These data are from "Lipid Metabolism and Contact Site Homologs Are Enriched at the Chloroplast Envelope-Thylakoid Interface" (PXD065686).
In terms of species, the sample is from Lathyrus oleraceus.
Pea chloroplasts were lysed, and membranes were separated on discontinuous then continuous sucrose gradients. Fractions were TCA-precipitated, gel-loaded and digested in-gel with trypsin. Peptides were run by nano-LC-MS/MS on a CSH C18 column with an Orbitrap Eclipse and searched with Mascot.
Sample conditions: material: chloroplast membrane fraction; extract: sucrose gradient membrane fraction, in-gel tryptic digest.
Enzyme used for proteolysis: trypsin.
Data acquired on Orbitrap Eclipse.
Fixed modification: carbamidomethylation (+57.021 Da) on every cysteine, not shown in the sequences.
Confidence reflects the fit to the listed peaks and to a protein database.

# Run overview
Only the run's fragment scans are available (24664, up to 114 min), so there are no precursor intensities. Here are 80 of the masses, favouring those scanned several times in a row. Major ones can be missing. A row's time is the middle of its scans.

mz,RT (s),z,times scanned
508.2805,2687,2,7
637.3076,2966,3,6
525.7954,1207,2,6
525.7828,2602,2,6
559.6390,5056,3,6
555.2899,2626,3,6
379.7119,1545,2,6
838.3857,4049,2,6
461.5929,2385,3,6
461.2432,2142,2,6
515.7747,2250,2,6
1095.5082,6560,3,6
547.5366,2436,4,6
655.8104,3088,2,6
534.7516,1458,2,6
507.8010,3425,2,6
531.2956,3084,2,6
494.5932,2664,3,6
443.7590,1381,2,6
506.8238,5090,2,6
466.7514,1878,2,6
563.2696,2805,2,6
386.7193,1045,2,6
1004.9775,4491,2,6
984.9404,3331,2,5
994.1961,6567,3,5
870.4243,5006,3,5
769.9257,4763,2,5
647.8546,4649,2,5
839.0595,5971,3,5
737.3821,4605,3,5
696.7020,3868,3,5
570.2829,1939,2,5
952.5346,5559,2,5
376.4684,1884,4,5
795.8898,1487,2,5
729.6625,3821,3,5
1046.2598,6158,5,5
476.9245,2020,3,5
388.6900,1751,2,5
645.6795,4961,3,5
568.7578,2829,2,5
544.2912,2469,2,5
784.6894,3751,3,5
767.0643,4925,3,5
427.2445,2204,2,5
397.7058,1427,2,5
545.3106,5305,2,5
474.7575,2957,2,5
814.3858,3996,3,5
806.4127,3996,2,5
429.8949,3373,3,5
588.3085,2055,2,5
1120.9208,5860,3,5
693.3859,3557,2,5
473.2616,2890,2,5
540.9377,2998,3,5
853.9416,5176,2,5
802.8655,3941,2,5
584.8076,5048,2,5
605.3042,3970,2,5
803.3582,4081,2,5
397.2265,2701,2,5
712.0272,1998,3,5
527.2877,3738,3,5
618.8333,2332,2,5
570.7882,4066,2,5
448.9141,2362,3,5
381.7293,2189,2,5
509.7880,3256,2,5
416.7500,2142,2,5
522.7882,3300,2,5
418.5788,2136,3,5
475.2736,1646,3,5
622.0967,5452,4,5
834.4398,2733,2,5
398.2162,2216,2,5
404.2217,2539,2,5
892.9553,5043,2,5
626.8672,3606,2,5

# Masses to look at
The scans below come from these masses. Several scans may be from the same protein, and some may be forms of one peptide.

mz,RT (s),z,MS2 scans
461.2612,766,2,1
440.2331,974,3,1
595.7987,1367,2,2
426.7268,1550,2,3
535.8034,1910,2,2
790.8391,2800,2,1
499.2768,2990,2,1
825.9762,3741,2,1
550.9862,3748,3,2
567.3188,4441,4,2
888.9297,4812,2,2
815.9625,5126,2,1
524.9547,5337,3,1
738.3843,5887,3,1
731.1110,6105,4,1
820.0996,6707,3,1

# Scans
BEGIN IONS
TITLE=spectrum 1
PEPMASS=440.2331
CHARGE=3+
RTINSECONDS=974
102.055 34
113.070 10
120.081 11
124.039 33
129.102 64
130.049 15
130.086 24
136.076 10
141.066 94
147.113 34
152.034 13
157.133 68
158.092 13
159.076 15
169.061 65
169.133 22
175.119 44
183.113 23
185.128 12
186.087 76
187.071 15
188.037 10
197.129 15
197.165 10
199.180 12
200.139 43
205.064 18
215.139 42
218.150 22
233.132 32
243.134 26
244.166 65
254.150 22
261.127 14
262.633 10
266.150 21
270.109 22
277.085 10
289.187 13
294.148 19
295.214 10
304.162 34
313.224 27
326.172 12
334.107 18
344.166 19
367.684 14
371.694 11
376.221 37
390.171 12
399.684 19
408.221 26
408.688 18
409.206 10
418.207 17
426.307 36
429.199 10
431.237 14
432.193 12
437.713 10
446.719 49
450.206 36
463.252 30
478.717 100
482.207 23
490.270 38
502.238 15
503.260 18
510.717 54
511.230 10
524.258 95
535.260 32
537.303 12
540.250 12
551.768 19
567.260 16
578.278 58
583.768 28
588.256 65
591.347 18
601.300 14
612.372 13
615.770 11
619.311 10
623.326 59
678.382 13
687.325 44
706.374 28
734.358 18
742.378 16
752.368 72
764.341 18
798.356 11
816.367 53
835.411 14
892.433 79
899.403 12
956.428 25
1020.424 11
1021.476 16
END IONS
Peptide: KAILEGEDSSAAK
ID confidence: probable, 90%
Ion assignments: {"immonium E": 102.055, "y1-H2O": 129.102, "y1-NH3": 130.086, "y1": 147.113, "b2-NH3": 183.113, "b2": 200.139, "y2": 218.150, "y3": 289.187, "b3-H2O": 295.214, "b3": 313.224, "y4": 376.221, "b4": 426.307, "y5": 463.252, "y11-NH3++": 551.768, "y6": 578.278, "b6": 612.372, "y8": 764.341}

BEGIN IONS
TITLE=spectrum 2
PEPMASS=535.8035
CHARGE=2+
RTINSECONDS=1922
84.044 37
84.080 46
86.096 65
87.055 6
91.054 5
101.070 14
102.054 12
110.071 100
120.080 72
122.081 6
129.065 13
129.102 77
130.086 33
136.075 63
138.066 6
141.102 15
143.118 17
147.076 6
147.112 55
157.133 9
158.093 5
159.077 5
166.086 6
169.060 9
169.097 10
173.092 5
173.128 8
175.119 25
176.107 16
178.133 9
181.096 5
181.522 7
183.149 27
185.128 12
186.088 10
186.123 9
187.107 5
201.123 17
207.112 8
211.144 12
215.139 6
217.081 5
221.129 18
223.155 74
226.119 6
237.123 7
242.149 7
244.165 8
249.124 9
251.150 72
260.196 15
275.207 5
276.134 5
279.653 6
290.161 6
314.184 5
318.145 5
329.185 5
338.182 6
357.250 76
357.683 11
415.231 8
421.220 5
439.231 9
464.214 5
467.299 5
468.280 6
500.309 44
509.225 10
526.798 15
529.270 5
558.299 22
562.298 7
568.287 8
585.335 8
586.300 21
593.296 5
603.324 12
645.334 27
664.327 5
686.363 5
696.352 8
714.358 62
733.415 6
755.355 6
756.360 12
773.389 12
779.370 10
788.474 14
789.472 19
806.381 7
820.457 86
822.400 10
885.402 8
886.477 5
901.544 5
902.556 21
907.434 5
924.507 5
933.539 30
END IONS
Peptide: HLSTFQPLK
ID confidence: confident, 99%
Ion assignments: {"immonium Q-NH3": 84.044, "immonium K-NH3": 84.080, "immonium L/I": 86.096, "immonium Q": 101.070, "immonium H": 110.071, "immonium F": 120.080, "y1-H2O": 129.102, "y1-NH3": 130.086, "y1": 147.112, "int(LS-CO)": 173.128, "int(PL-CO)": 183.149, "int(LS)": 201.123, "int(PL)": 211.144, "int(TF-CO)": 221.129, "a2": 223.155, "int(QP)": 226.119, "int(TF)": 249.124, "b2": 251.150, "y2": 260.196, "int(FQ)": 276.134, "b3": 338.182, "y3": 357.250, "b6++": 357.683, "b4-H2O": 421.220, "b4": 439.231, "int(STFQ)": 464.214, "y4-H2O": 467.299, "y4-NH3": 468.280, "precursor-H2O++": 526.798, "b5-H2O": 568.287, "b5": 586.300, "a6": 686.363, "b6-H2O": 696.352, "b6": 714.358, "y6": 733.415, "y7": 820.457, "y8": 933.539}

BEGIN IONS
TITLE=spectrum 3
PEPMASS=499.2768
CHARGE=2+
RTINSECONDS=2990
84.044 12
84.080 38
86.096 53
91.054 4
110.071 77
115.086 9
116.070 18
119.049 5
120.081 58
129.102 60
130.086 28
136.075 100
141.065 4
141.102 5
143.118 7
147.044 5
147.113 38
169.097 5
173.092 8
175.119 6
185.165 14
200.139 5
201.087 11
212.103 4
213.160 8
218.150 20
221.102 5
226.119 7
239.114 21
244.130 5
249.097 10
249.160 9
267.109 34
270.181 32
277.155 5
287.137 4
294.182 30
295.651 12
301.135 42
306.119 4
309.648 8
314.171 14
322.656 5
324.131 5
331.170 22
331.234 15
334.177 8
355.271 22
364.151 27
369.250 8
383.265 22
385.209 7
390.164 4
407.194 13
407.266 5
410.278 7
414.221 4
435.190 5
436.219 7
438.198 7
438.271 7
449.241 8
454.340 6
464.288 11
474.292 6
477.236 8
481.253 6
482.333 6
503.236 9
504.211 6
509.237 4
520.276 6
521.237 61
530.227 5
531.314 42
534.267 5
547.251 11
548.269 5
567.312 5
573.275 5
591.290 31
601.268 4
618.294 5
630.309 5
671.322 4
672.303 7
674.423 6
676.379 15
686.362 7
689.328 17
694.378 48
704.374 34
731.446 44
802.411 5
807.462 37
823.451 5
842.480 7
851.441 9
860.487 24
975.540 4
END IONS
Peptide: HEGPLGLFK
ID confidence: confident, 99%
Ion assignments: {"immonium E-H2O": 84.044, "immonium K-NH3": 84.080, "immonium L/I": 86.096, "immonium H": 110.071, "immonium F": 120.081, "y1-H2O": 129.102, "y1-NH3": 130.086, "y1": 147.113, "a2": 239.114, "b2-H2O": 249.097, "b2": 267.109, "y2-NH3": 277.155, "y2": 294.182, "b3-H2O": 306.119, "b3": 324.131, "y3": 407.266, "y4": 464.288, "b5": 534.267, "b6-H2O": 573.275, "b6": 591.290, "y6": 674.423, "a7": 676.379, "b7-H2O": 686.362, "b7": 704.374, "y7": 731.446, "a8": 823.451, "y8-H2O": 842.480, "b8": 851.441, "y8": 860.487}

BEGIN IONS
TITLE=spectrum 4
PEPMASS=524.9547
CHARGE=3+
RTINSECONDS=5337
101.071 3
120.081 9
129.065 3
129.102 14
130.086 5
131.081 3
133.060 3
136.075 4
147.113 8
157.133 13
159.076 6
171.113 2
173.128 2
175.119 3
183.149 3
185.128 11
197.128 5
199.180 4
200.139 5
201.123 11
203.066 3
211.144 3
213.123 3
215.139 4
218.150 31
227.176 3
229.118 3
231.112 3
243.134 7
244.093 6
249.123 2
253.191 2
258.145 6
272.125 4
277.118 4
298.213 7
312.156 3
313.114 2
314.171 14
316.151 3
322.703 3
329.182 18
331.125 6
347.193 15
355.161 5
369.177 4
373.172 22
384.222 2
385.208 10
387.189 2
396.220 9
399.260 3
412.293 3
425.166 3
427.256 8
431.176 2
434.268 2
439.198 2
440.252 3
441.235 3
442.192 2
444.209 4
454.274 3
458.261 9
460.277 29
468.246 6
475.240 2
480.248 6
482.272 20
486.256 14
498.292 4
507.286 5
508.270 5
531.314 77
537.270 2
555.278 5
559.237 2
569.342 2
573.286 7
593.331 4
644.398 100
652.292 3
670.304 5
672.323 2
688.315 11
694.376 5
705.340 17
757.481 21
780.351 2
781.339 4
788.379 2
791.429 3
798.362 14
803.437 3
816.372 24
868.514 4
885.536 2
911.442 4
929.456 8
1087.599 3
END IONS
Peptide: TGVDLSDQILALEAK
ID confidence: confident, 99%
Ion assignments: {"immonium Q": 101.071, "y1-H2O": 129.102, "y1-NH3": 130.086, "a2": 131.081, "y1": 147.113, "int(LA-CO)": 157.133, "b2": 159.076, "int(LA)": 185.128, "int(IL-CO)": 199.180, "y2-H2O": 200.139, "y2-NH3": 201.123, "int(SD)": 203.066, "int(LE-CO)": 215.139, "y2": 218.150, "int(IL)": 227.176, "int(DL)": 229.118, "int(LE)": 243.134, "int(DQ)": 244.093, "b3": 258.145, "int(GVD)": 272.125, "int(ILA)": 298.213, "int(SDQ-H2O)": 313.114, "int(ALE)": 314.171, "int(DLS)": 316.151, "y6++": 322.703, "y3-H2O": 329.182, "int(SDQ)": 331.125, "y3": 347.193, "b4-H2O": 355.161, "b4": 373.172, "int(GVDL)": 385.208, "int(LALE)": 427.256, "int(DLSD)": 431.176, "y8-H2O++": 434.268, "int(LSDQ)": 444.209, "a5": 458.261, "y4": 460.277, "b5-H2O": 468.246, "b5": 486.256, "y5": 531.314, "b6-H2O": 555.278, "b6": 573.286, "y6": 644.398, "b7-H2O": 670.304, "b7": 688.315, "y7": 757.481, "a8": 788.379, "b8-H2O": 798.362, "b8": 816.372, "y8-NH3": 868.514, "y8": 885.536, "b9-H2O": 911.442, "b9": 929.456, "y10": 1087.599}

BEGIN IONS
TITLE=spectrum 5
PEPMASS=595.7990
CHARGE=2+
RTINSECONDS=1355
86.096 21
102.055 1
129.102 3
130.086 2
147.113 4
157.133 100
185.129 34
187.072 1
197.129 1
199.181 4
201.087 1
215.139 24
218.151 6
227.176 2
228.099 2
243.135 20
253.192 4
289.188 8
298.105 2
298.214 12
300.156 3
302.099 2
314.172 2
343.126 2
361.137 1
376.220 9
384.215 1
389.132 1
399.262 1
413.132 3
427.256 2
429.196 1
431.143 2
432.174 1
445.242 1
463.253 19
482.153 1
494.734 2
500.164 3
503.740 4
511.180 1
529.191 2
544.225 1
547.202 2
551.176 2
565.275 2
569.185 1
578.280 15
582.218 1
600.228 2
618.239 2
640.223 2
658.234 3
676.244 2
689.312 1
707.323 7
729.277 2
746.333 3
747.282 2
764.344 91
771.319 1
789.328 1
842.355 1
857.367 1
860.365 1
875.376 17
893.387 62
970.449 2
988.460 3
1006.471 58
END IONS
Relative to scan 1, the neutral mass is about 128.09 Da lighter. The peaks in common include scan 1's y1, y2, y3, y4, y5, y6 and y8. Moved by the same mass: scan 1's b3 to 185.129 (b2 here), b4 to 298.214 (b3 here).
Peptide: AILEGEDSSAAK
ID confidence: confident, 99%
Ion assignments: {"immonium L/I": 86.096, "immonium E": 102.055, "y1-H2O": 129.102, "y1-NH3": 130.086, "y1": 147.113, "a2": 157.133, "b2": 185.129, "int(EG)": 187.072, "int(IL-CO)": 199.181, "int(LE-CO)": 215.139, "y2": 218.151, "int(IL)": 227.176, "int(LE)": 243.135, "y3": 289.188, "b3": 298.214, "int(LEG)": 300.156, "int(GED)": 302.099, "int(DSSA)": 361.137, "y4": 376.220, "int(GEDS)": 389.132, "a4": 399.262, "b4": 427.256, "int(LEGE)": 429.196, "int(EGED)": 431.143, "y5-H2O": 445.242, "y5": 463.253, "y10-H2O++": 494.734, "y10++": 503.740, "y6": 578.280, "y7-H2O": 689.312, "y7": 707.323, "y8-H2O": 746.333, "y8": 764.344, "y9-H2O": 875.376, "y9": 893.387, "y10-H2O": 988.460, "y10": 1006.471}

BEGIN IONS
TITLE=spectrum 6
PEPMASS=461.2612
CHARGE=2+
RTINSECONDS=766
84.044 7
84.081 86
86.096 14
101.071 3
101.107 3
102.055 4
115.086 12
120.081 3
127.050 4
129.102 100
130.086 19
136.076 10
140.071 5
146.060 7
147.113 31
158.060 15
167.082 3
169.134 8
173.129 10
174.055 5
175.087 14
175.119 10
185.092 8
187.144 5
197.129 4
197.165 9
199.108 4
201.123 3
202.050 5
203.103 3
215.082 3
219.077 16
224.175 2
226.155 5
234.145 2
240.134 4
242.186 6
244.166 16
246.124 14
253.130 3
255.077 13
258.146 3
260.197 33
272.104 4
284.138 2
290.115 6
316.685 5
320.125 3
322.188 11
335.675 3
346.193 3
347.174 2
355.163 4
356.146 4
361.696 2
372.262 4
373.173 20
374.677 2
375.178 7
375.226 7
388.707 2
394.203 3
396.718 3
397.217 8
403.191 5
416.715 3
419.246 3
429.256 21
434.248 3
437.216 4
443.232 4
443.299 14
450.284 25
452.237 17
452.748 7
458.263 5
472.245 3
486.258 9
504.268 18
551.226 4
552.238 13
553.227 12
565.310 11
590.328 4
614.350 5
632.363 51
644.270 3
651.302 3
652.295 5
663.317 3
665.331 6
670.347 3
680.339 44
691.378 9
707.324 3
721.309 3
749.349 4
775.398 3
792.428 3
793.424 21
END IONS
Peptide: KIN[+0.9840]DFRK
ID confidence: confident, 98%
Ion assignments: {"immonium K-NH3": 84.081, "immonium L/I": 86.096, "a1": 101.107, "immonium F": 120.081, "y1-H2O": 129.102, "y1-NH3": 130.086, "y1": 147.113, "b2-H2O": 224.175, "b2": 242.186, "y6-NH3++": 388.707, "y6++": 397.217, "y3": 450.284, "precursor-NH3++": 452.748, "b4": 472.245, "y4": 565.310, "y5-NH3": 663.317, "y5": 680.339, "y6": 793.424}

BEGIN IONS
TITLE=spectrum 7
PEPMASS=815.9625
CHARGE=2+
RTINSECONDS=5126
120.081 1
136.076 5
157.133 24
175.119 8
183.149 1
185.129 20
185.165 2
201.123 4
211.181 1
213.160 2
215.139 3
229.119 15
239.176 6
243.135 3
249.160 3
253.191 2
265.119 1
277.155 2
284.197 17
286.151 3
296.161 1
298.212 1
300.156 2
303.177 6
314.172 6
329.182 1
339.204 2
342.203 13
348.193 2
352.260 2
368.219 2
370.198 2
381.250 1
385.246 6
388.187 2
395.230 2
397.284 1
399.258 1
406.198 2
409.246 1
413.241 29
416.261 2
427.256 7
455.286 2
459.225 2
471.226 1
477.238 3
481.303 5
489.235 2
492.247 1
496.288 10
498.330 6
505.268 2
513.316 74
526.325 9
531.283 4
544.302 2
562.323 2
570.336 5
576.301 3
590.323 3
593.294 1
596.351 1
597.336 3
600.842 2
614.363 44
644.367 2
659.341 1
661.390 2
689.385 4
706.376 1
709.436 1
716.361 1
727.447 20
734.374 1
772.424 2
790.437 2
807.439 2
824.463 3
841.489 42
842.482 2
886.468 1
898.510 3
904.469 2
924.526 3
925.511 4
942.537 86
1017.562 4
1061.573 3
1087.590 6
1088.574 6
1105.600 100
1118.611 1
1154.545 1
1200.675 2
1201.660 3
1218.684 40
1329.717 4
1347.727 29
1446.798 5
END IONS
Peptide: ALVELYTNLTPIQR
ID confidence: confident, 99%
Ion assignments: {"immonium Y": 136.076, "a2": 157.133, "y1": 175.119, "b2": 185.129, "int(LV-CO)": 185.165, "int(VE-CO)": 201.123, "int(LV)": 213.160, "int(LT)": 215.139, "int(VE)": 229.119, "int(EL)": 243.135, "int(LY-CO)": 249.160, "int(YT)": 265.119, "int(LY)": 277.155, "b3": 284.197, "y2-NH3": 286.151, "y2": 303.177, "int(TNL)": 329.182, "int(PIQ)": 339.204, "int(LVE)": 342.203, "a4": 385.246, "int(ELY-H2O)": 388.187, "b4-H2O": 395.230, "int(ELY)": 406.198, "b4": 413.241, "y3": 416.261, "int(LVEL)": 455.286, "int(LYTN)": 492.247, "y4-NH3": 496.288, "a5": 498.330, "int(VELY)": 505.268, "y4": 513.316, "b5": 526.325, "y9-H2O++": 544.302, "y5-H2O": 596.351, "y5-NH3": 597.336, "y10-H2O++": 600.842, "y5": 614.363, "a6": 661.390, "b6": 689.385, "y6-H2O": 709.436, "y6": 727.447, "b7-H2O": 772.424, "b7": 790.437, "y7-NH3": 824.463, "y7": 841.489, "b8-H2O": 886.468, "y8-H2O": 924.526, "y8-NH3": 925.511, "y8": 942.537, "b9": 1017.562, "y9-H2O": 1087.590, "y9-NH3": 1088.574, "y9": 1105.600, "b10": 1118.611, "y10-H2O": 1200.675, "y10-NH3": 1201.660, "y10": 1218.684, "y11-H2O": 1329.717, "y11": 1347.727, "y12": 1446.798}

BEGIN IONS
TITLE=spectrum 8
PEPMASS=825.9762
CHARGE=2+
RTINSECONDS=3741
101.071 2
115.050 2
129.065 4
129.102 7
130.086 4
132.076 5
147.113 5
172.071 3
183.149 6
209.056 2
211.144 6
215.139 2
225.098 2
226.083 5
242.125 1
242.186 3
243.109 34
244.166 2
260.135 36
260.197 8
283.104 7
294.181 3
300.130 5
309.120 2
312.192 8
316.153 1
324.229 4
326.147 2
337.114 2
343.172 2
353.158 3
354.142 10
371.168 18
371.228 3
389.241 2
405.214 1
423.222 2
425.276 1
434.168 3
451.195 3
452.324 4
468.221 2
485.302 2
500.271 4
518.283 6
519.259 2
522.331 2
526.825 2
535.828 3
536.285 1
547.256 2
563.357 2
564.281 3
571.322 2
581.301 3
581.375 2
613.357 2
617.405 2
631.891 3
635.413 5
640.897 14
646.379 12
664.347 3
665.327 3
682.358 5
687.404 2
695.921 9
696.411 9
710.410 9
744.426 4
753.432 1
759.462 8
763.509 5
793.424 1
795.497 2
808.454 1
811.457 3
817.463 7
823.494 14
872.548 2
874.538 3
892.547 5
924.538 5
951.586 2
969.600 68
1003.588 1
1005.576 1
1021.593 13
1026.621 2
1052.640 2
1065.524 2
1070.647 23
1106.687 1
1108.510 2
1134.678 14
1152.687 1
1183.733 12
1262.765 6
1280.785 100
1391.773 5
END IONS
Peptide: AGNQPLTPLLKEEIK
ID confidence: confident, 99%
Ion assignments: {"a2": 101.071, "b2": 129.065, "y1-H2O": 129.102, "y1-NH3": 130.086, "y1": 147.113, "int(GN)": 172.071, "int(PL-CO)": 183.149, "int(PL)": 211.144, "int(LT)": 215.139, "b3-H2O": 225.098, "b3-NH3": 226.083, "y2-H2O": 242.186, "b3": 243.109, "y2": 260.197, "int(PLT-H2O)": 294.181, "int(GNQ)": 300.130, "int(PLT)": 312.192, "int(PLL)": 324.229, "a4": 343.172, "b4-H2O": 353.158, "b4-NH3": 354.142, "b4": 371.168, "y3-H2O": 371.228, "y3": 389.241, "int(LTPL)": 425.276, "b5-NH3": 451.195, "int(PLLK)": 452.324, "b5": 468.221, "y8++": 485.302, "y4-H2O": 500.271, "y4": 518.283, "int(PLTPL)": 522.331, "y9-H2O++": 526.825, "y9++": 535.828, "b6-NH3": 564.281, "b6": 581.301, "y11-H2O++": 631.891, "int(PLTPLL)": 635.413, "y11++": 640.897, "y5": 646.379, "b7-H2O": 664.347, "b7-NH3": 665.327, "b7": 682.358, "y12-H2O++": 695.921, "y12-NH3++": 696.411, "int(PLLKEE)": 710.410, "y13-NH3++": 753.432, "y6": 759.462, "precursor-NH3++": 817.463, "y7": 872.548, "y8-H2O": 951.586, "y8": 969.600, "b10": 1005.576, "y9-H2O": 1052.640, "y9": 1070.647, "y10": 1183.733, "y11-H2O": 1262.765, "y11": 1280.785}

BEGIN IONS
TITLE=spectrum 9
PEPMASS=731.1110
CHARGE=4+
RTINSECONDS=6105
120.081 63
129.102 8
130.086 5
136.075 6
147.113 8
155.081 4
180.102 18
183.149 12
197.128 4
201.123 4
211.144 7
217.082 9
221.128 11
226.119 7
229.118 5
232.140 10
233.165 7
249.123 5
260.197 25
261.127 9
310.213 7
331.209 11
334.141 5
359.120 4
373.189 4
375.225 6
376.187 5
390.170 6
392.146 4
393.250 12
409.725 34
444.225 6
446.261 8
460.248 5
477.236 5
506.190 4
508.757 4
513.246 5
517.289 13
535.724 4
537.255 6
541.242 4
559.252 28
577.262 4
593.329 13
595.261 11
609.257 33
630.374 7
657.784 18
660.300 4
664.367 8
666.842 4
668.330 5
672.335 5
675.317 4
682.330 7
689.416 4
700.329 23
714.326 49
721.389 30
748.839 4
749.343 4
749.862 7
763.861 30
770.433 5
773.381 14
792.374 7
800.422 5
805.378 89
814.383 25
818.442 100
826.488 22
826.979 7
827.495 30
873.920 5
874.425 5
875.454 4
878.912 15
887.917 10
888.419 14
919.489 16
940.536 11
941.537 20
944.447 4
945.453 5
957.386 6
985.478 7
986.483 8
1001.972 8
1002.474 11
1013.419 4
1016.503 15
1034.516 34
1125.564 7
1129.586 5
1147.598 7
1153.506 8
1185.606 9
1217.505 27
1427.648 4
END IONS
Peptide: LM[+15.9949]EYADHHGFPIVTFIDTPGAFADLK
ID confidence: confident, 99%
Ion assignments: {"immonium F": 120.081, "y1-H2O": 129.102, "y1-NH3": 130.086, "immonium Y": 136.075, "y1": 147.113, "int(PG)": 155.081, "int(PI-CO)": 183.149, "b2-CH4SO": 197.128, "int(VT)": 201.123, "int(PI)": 211.144, "int(DT)": 217.082, "int(TF-CO)": 221.128, "int(PGA)": 226.119, "int(ID)": 229.118, "int(TF)": 249.123, "y2": 260.197, "b2": 261.127, "int(PIV)": 310.213, "int(FAD)": 334.141, "int(PGAF)": 373.189, "y3": 375.225, "int(FID)": 376.187, "b3": 390.170, "y8++": 409.725, "int(PGAFA)": 444.225, "y4": 446.261, "y9++": 460.248, "int(TFID)": 477.236, "y10-H2O++": 508.757, "b9++": 535.724, "int(PGAFAD)": 559.252, "y5": 593.329, "b10++": 609.257, "b11++": 657.784, "y6": 664.367, "b12++": 714.326, "y7": 721.389, "b13++": 763.861, "b14-H2O++": 805.378, "b14++": 814.383, "y8": 818.442, "b15-H2O++": 878.912, "b15++": 887.917, "b15++ iso1": 888.419, "y9": 919.489, "b17++": 1001.972, "b17++ iso1": 1002.474, "b8": 1013.419, "y10-H2O": 1016.503, "y10": 1034.516, "y11-H2O": 1129.586, "y11": 1147.598, "b10-CH4SO": 1153.506, "b10": 1217.505, "b12": 1427.648}

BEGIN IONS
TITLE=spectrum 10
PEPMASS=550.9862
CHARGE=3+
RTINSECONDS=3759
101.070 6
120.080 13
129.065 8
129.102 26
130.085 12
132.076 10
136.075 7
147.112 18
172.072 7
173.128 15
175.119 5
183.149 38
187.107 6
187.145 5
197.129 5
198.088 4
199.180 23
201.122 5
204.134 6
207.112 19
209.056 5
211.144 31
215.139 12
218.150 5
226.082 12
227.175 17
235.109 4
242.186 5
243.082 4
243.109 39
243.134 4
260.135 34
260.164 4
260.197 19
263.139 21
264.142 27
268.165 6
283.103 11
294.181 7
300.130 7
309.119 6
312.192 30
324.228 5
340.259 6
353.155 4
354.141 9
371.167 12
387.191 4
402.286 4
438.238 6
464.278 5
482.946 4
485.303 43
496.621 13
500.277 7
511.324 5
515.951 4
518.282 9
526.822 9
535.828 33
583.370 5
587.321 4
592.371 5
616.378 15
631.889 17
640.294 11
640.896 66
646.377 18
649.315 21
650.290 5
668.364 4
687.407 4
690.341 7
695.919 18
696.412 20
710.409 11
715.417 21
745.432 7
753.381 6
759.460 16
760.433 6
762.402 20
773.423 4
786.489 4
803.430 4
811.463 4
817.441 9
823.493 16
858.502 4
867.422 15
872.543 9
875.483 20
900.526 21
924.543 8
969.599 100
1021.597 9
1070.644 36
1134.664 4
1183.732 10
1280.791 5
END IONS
The same neutral mass as scan 8, at another charge and at about the same time. The peaks in common include scan 8's y7, y8, y8++, y9, y9++, y10, y11 and y11++.
Peptide: AGNQPLTPLLKEEIK
ID confidence: confident, 99%
Ion assignments: {"a2": 101.070, "b2": 129.065, "y1-H2O": 129.102, "y1-NH3": 130.085, "y1": 147.112, "int(GN)": 172.072, "int(PL-CO)": 183.149, "int(LT-CO)": 187.145, "int(LT-H2O)": 197.129, "int(LL-CO)": 199.180, "int(PL)": 211.144, "int(LT)": 215.139, "b3-NH3": 226.082, "int(LL)": 227.175, "y2-H2O": 242.186, "b3": 243.109, "int(EI)": 243.134, "y2": 260.197, "int(PLT-H2O)": 294.181, "int(GNQ)": 300.130, "int(PLT)": 312.192, "int(PLL)": 324.228, "b4-H2O": 353.155, "b4-NH3": 354.141, "b4": 371.167, "y8++": 485.303, "y4-H2O": 500.277, "y4": 518.282, "y9-H2O++": 526.822, "y9++": 535.828, "y10++": 592.371, "y11-H2O++": 631.889, "y11++": 640.896, "y5": 646.377, "y12-H2O++": 695.919, "y12-NH3++": 696.412, "int(PLLKEE)": 710.409, "y6": 759.460, "y7": 872.543, "y8": 969.599, "y9": 1070.644, "y10": 1183.732, "y11": 1280.791}

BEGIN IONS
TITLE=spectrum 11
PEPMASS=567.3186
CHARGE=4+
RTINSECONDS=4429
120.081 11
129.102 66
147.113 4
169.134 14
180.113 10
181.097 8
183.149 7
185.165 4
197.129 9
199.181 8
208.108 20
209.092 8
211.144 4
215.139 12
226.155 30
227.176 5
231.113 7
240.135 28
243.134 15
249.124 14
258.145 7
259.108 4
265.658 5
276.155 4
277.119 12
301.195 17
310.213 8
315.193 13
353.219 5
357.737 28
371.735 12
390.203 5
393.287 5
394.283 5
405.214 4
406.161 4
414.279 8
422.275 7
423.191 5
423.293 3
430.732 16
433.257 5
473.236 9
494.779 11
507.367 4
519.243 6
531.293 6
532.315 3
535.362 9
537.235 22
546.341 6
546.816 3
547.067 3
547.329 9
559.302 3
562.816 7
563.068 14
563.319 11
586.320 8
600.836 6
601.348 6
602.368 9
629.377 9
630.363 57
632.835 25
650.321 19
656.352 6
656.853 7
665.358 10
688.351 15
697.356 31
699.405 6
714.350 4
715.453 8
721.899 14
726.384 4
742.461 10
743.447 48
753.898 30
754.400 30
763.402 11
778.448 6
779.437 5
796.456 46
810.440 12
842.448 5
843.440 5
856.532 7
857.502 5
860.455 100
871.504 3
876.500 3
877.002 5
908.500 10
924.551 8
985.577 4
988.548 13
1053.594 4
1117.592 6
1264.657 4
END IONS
Peptide: QPPKPVILEFEKPLINM[+15.9949]EK
ID confidence: confident, 99%
Ion assignments: {"immonium F": 120.081, "y1-H2O": 129.102, "y1": 147.113, "int(PV-CO)": 169.134, "int(PL-CO)": 183.149, "int(PV)": 197.129, "int(IL-CO)": 199.181, "b2-H2O": 208.108, "b2-NH3": 209.092, "int(PL)": 211.144, "int(LE-CO)": 215.139, "int(PK)": 226.155, "int(IL)": 227.176, "int(LE)": 243.134, "int(EF-CO)": 249.124, "y2-H2O": 258.145, "int(EF-H2O)": 259.108, "b5-H2O++": 265.658, "y2": 276.155, "int(EF)": 277.119, "int(PVI)": 310.213, "b6-H2O++": 315.193, "b7-H2O++": 371.735, "int(LEF)": 390.203, "int(FEK)": 405.214, "y3-NH3": 406.161, "int(PKPV)": 422.275, "y3": 423.191, "y7++": 430.732, "b4-H2O": 433.257, "y4-CH4SO": 473.236, "y8++": 494.779, "int(LEFE)": 519.243, "b5-NH3": 531.293, "int(PKPVI)": 535.362, "y4": 537.235, "y9++": 559.302, "precursor-H2O++++": 562.816, "precursor-NH3++++": 563.068, "precursor-NH3++++ iso1": 563.319, "y5-CH4SO": 586.320, "y10-CH4SO++": 600.836, "b6-H2O": 629.377, "b6-NH3": 630.363, "y10++": 632.835, "y5": 650.321, "y11-CH4SO++": 665.358, "y11-H2O++": 688.351, "y11++": 697.356, "y6-CH4SO": 699.405, "int(PLINM[+15.9949]E)": 714.350, "y12-CH4SO++": 721.899, "b7-H2O": 742.461, "b7-NH3": 743.447, "y12++": 753.898, "y12++ iso1": 754.400, "y6": 763.402, "y7-CH4SO": 796.456, "y13++": 810.440, "y7-H2O": 842.448, "b8-NH3": 856.532, "y7": 860.455, "y15-CH4SO++": 876.500, "y15-CH4SO++ iso1": 877.002, "y15++": 908.500, "y8-CH4SO": 924.551, "b9-NH3": 985.577, "y8": 988.548, "y9-CH4SO": 1053.594, "y9": 1117.592, "y10": 1264.657}

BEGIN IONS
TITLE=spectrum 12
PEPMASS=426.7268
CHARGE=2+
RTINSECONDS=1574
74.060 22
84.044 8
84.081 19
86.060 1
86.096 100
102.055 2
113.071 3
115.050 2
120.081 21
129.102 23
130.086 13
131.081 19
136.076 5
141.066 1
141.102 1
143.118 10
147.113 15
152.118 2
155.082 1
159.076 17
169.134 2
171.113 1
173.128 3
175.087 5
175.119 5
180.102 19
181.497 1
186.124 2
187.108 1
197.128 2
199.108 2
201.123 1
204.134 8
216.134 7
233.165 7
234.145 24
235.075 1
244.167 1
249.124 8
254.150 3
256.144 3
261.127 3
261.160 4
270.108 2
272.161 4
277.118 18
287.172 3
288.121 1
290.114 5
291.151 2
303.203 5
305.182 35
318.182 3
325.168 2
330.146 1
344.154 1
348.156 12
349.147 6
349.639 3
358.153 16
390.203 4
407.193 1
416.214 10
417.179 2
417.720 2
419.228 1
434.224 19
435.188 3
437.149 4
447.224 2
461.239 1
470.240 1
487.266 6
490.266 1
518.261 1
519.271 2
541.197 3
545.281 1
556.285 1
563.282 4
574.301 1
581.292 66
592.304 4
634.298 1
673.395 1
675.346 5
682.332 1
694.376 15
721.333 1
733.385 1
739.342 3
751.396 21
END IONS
Peptide: TGIFEASK
ID confidence: confident, 99%
Ion assignments: {"a1": 74.060, "immonium E-H2O": 84.044, "immonium K-NH3": 84.081, "immonium L/I": 86.096, "immonium E": 102.055, "immonium F": 120.081, "y1-H2O": 129.102, "y1-NH3": 130.086, "a2": 131.081, "b2-H2O": 141.066, "int(GI-CO)": 143.118, "y1": 147.113, "b2": 159.076, "int(GI)": 171.113, "y2-H2O": 216.134, "int(IF-CO)": 233.165, "y2": 234.145, "a3": 244.167, "int(FE-CO)": 249.124, "b3-H2O": 254.150, "int(IF)": 261.160, "int(EAS-H2O)": 270.108, "b3": 272.161, "int(FE)": 277.118, "y3-H2O": 287.172, "int(EAS)": 288.121, "y5++": 291.151, "y3": 305.182, "int(GIF)": 318.182, "int(FEA-H2O)": 330.146, "int(FEA)": 348.156, "int(IFE)": 390.203, "y4-H2O": 416.214, "precursor-H2O++": 417.720, "b4": 419.228, "y4": 434.224, "int(FEAS)": 435.188, "int(GIFE)": 447.224, "int(IFEA)": 461.239, "y5-H2O": 563.282, "y5": 581.292, "y6": 694.376, "y7-H2O": 733.385, "y7": 751.396}

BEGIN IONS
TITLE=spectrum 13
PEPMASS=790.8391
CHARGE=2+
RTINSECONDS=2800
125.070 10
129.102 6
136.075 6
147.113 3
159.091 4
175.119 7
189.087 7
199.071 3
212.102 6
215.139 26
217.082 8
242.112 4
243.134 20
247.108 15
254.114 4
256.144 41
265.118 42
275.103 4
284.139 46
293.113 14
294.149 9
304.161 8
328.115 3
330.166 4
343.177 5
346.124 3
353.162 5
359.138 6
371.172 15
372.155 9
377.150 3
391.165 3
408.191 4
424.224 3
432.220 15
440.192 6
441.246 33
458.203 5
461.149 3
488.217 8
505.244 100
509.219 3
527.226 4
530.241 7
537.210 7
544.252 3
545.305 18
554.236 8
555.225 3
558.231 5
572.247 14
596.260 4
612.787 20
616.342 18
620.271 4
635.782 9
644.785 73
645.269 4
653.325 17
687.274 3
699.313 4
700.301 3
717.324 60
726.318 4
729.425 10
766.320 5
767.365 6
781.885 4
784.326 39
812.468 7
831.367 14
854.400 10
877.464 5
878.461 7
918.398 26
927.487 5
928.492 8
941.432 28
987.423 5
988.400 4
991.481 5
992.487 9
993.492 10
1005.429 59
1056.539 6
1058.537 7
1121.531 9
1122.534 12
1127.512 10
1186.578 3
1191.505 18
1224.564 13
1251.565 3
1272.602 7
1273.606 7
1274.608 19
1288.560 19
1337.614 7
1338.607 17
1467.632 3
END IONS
Peptide: EYPWSSNPDPNM[+15.9949]K
ID confidence: confident, 99%
Ion assignments: {"y1-H2O": 129.102, "immonium Y": 136.075, "y1": 147.113, "immonium W": 159.091, "int(NP)": 212.102, "int(PW-CO)": 256.144, "a2": 265.118, "b2-H2O": 275.103, "int(PW)": 284.139, "b2": 293.113, "y2": 294.149, "int(PWS-H2O)": 353.162, "int(PNM[+15.9949])": 359.138, "int(PWS)": 371.172, "b3-H2O": 372.155, "y3-NH3": 391.165, "y3": 408.191, "y4-CH4SO": 441.246, "int(PWSS)": 458.203, "y4-NH3": 488.217, "y4": 505.244, "b4-H2O": 558.231, "int(PWSSN)": 572.247, "y10++": 596.260, "y11-CH4SO++": 612.787, "y5": 620.271, "y11-H2O++": 635.782, "y11++": 644.785, "b5-H2O": 645.269, "y6-CH4SO": 653.325, "y6-H2O": 699.313, "y6-NH3": 700.301, "y6": 717.324, "y12++": 726.318, "y7-CH4SO": 767.365, "y7": 831.367, "y8-CH4SO": 854.400, "y8": 918.398, "y9-CH4SO": 941.432, "y9-H2O": 987.423, "y9-NH3": 988.400, "y9": 1005.429, "y10-CH4SO": 1127.512, "y10": 1191.505, "y11-CH4SO": 1224.564, "y11": 1288.560}
Further peaks fit a co-eluting peptide: IESEEDM[+15.9949]LALQER, 2+, precursor 789.87. Ions: y1 175.119, b2 243.134, y2 304.161, b3 330.166, y3 432.220, y4 545.305, y5 616.342, y6 729.425

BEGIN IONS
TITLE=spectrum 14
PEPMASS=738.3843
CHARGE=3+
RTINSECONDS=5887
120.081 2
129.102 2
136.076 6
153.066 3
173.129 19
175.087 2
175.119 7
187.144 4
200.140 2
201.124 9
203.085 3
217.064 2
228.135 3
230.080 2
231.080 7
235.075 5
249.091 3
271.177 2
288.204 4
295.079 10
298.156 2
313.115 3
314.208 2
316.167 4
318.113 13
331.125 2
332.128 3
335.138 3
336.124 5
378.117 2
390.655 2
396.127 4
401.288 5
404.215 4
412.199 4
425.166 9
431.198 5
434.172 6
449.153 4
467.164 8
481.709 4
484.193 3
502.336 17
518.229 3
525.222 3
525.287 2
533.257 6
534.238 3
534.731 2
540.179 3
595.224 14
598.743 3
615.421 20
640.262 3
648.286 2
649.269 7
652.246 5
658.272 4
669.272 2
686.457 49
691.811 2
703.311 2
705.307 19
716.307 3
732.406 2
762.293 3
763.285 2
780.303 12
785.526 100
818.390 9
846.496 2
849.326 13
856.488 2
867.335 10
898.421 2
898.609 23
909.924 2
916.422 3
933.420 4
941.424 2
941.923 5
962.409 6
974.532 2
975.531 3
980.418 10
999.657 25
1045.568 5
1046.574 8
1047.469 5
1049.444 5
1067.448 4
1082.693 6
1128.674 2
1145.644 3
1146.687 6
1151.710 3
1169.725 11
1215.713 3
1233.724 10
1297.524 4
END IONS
Peptide: M[+31.9898]MTAQGQSLSM[+15.9949]TIVAITILR
ID confidence: likely, 65%
Alternatives: MM[+31.9898]TAQGQSLSM[+15.9949]TIVAITILR - unlikely, 25%
Ion assignments (top candidate): {"int(SL-CO)": 173.129, "y1": 175.119, "int(SL)": 201.124, "int(SM[+15.9949]-H2O)": 217.064, "int(M[+15.9949]T-H2O)": 231.080, "int(SM[+15.9949])": 235.075, "int(M[+15.9949]T)": 249.091, "y2-NH3": 271.177, "y2": 288.204, "b2": 295.079, "int(TIV)": 314.208, "int(SM[+15.9949]T-H2O)": 318.113, "int(SM[+15.9949]T)": 336.124, "b3-H2O": 378.117, "b3": 396.127, "y3": 401.288, "b4-H2O": 449.153, "b4": 467.164, "y4": 502.336, "b5": 595.224, "y5": 615.421, "b6": 652.246, "y6": 686.457, "b7-H2O": 762.293, "b7": 780.303, "y7": 785.526, "b8-H2O": 849.326, "b8": 867.335, "y8": 898.609, "b9-H2O": 962.409, "b9": 980.418, "y9": 999.657, "b10-H2O": 1049.444, "b10": 1067.448, "y10-CH4SO": 1082.693, "y10-H2O": 1128.674, "y10": 1146.687, "y11-CH4SO": 1169.725, "y11-H2O": 1215.713, "y11": 1233.724, "b12-H2O": 1297.524}

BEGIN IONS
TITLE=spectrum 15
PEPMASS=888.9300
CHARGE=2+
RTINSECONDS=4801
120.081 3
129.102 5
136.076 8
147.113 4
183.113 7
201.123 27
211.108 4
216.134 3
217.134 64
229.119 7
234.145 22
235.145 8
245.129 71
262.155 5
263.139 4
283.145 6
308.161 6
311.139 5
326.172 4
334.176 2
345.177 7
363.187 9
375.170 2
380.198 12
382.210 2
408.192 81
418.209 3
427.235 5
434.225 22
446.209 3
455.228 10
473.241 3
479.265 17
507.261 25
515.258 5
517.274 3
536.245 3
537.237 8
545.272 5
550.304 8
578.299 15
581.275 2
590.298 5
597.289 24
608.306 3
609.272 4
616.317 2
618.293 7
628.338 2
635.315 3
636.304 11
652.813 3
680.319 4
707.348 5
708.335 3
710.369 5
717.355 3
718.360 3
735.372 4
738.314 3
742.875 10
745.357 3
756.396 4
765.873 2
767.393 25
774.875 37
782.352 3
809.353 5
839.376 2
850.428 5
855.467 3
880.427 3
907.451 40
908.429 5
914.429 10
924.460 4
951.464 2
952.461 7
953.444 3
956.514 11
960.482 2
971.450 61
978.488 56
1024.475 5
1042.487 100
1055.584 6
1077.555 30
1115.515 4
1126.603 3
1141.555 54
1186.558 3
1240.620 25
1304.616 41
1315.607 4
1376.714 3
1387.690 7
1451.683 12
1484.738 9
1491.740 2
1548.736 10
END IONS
Peptide: EVPFYVAGM[+15.9949]GLYAESK
ID confidence: confident, 99%
Ion assignments: {"immonium F": 120.081, "y1-H2O": 129.102, "immonium Y": 136.076, "y1": 147.113, "a2": 201.123, "b2-H2O": 211.108, "y2-H2O": 216.134, "int(PF-CO)": 217.134, "b2": 229.119, "y2": 234.145, "int(YV-CO)": 235.145, "int(PF)": 245.129, "int(YV)": 263.139, "int(FY-CO)": 283.145, "b3-H2O": 308.161, "int(FY)": 311.139, "b3": 326.172, "int(YVA)": 334.176, "y3-H2O": 345.177, "y3": 363.187, "int(VAGM[+15.9949])": 375.170, "int(PFY)": 408.192, "y4": 434.225, "b4-H2O": 455.228, "b4": 473.241, "int(VPFY)": 507.261, "int(PFYVA)": 578.299, "y5": 597.289, "a5": 608.306, "b5-H2O": 618.293, "int(PFYVAG)": 635.315, "b5": 636.304, "y12++": 652.813, "y6": 710.369, "b6-H2O": 717.355, "b6": 735.372, "y14-CH4SO++": 742.875, "y14-H2O++": 765.873, "y7": 767.393, "y14++": 774.875, "y8-CH4SO": 850.428, "y9-CH4SO": 907.451, "y8": 914.429, "y9-H2O": 953.444, "y9": 971.450, "y10-CH4SO": 978.488, "y10-H2O": 1024.475, "y10": 1042.487, "y11-CH4SO": 1077.555, "y11": 1141.555, "y12-CH4SO": 1240.620, "y12": 1304.616, "y13-CH4SO": 1387.690, "y13": 1451.683, "y14-CH4SO": 1484.738, "y14": 1548.736}

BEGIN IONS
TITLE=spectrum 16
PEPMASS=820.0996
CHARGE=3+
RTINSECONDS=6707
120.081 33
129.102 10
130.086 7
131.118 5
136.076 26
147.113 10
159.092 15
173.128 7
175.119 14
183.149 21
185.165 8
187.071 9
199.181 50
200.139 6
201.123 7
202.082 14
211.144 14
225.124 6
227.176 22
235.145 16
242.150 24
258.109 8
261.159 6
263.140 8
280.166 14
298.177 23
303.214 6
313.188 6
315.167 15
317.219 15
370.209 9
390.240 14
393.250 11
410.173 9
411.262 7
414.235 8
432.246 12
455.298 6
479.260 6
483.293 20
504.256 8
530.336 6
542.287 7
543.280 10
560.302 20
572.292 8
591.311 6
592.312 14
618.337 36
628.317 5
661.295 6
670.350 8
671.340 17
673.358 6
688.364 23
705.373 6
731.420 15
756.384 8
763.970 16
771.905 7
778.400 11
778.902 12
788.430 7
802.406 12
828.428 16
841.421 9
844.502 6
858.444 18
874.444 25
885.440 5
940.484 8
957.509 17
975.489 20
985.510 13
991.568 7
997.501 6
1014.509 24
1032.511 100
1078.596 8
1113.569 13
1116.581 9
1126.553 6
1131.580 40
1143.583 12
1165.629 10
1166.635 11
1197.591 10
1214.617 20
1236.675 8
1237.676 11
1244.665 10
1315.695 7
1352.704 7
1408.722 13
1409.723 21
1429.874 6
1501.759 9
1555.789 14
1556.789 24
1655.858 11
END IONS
Peptide: LQAGIFNNVGEALVGTWQQDGLK
ID confidence: confident, 99%
Ion assignments: {"immonium F": 120.081, "y1-H2O": 129.102, "y1-NH3": 130.086, "y1": 147.113, "immonium W": 159.092, "int(GE)": 187.071, "b2-NH3": 225.124, "b2": 242.150, "int(GEA)": 258.109, "int(IF)": 261.159, "b3": 313.188, "y3": 317.219, "b4": 370.209, "y4-H2O": 414.235, "y4": 432.246, "a5": 455.298, "b5": 483.293, "y5-NH3": 543.280, "y5": 560.302, "y6-H2O": 670.350, "y6-NH3": 671.340, "y6": 688.364, "b8-NH3": 841.421, "b8": 858.444, "y7": 874.444, "b9-NH3": 940.484, "b9": 957.509, "y8": 975.489, "y9-H2O": 1014.509, "y9": 1032.511, "y10-H2O": 1113.569, "b11-NH3": 1126.553, "y10": 1131.580, "b11": 1143.583, "b12-NH3": 1197.591, "b12": 1214.617, "y11": 1244.665, "y12": 1315.695, "y14": 1501.759}

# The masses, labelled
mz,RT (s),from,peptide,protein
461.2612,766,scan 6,KIN[+0.9840]DFRK,ACCA
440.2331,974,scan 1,KAILEGEDSSAAK,a variant or close relative of ACCA
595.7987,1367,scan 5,AILEGEDSSAAK,a variant or close relative of ACCA
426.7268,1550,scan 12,TGIFEASK,EF-hand domain-containing protein (A0A9D4WFK9)
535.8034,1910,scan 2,HLSTFQPLK,ACCA
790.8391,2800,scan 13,EYPWSSNPDPNM[+15.9949]K,ACCA
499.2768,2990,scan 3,HEGPLGLFK,EF-hand domain-containing protein (A0A9D4WFK9)
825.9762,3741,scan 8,AGNQPLTPLLKEEIK,a variant or close relative of ACCA
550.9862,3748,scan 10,AGNQPLTPLLKEEIK,a variant or close relative of ACCA
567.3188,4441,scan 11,QPPKPVILEFEKPLINM[+15.9949]EK,ACCA
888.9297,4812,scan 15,EVPFYVAGM[+15.9949]GLYAESK,EF-hand domain-containing protein (A0A9D4WFK9)
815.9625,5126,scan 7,ALVELYTNLTPIQR,ACCA
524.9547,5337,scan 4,TGVDLSDQILALEAK,ACCA
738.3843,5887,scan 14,M[+31.9898]MTAQGQSLSM[+15.9949]TIVAITILR (site uncertain),EF-hand domain-containing protein (A0A9D4WFK9)
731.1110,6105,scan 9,LM[+15.9949]EYADHHGFPIVTFIDTPGAFADLK,ACCA
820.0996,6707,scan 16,LQAGIFNNVGEALVGTWQQDGLK,EF-hand domain-containing protein (A0A9D4WFK9)

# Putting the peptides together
- Scans 1, 2, 4, 5, 6, 7, 8, 9, 10, 11 and 13: 10 peptides of Acetyl-coenzyme A carboxylase carboxyl transferase subunit alpha, chloroplastic (ACCA, Q41008) or of its close relatives.
- Scans 3, 12, 14, 15 and 16: 5 peptides of EF-hand domain-containing protein (KIW84_065015, A0A9D4WFK9). These scans cover residues 593-600, 641-663, 676-691 and 732-760 of its 799 residues.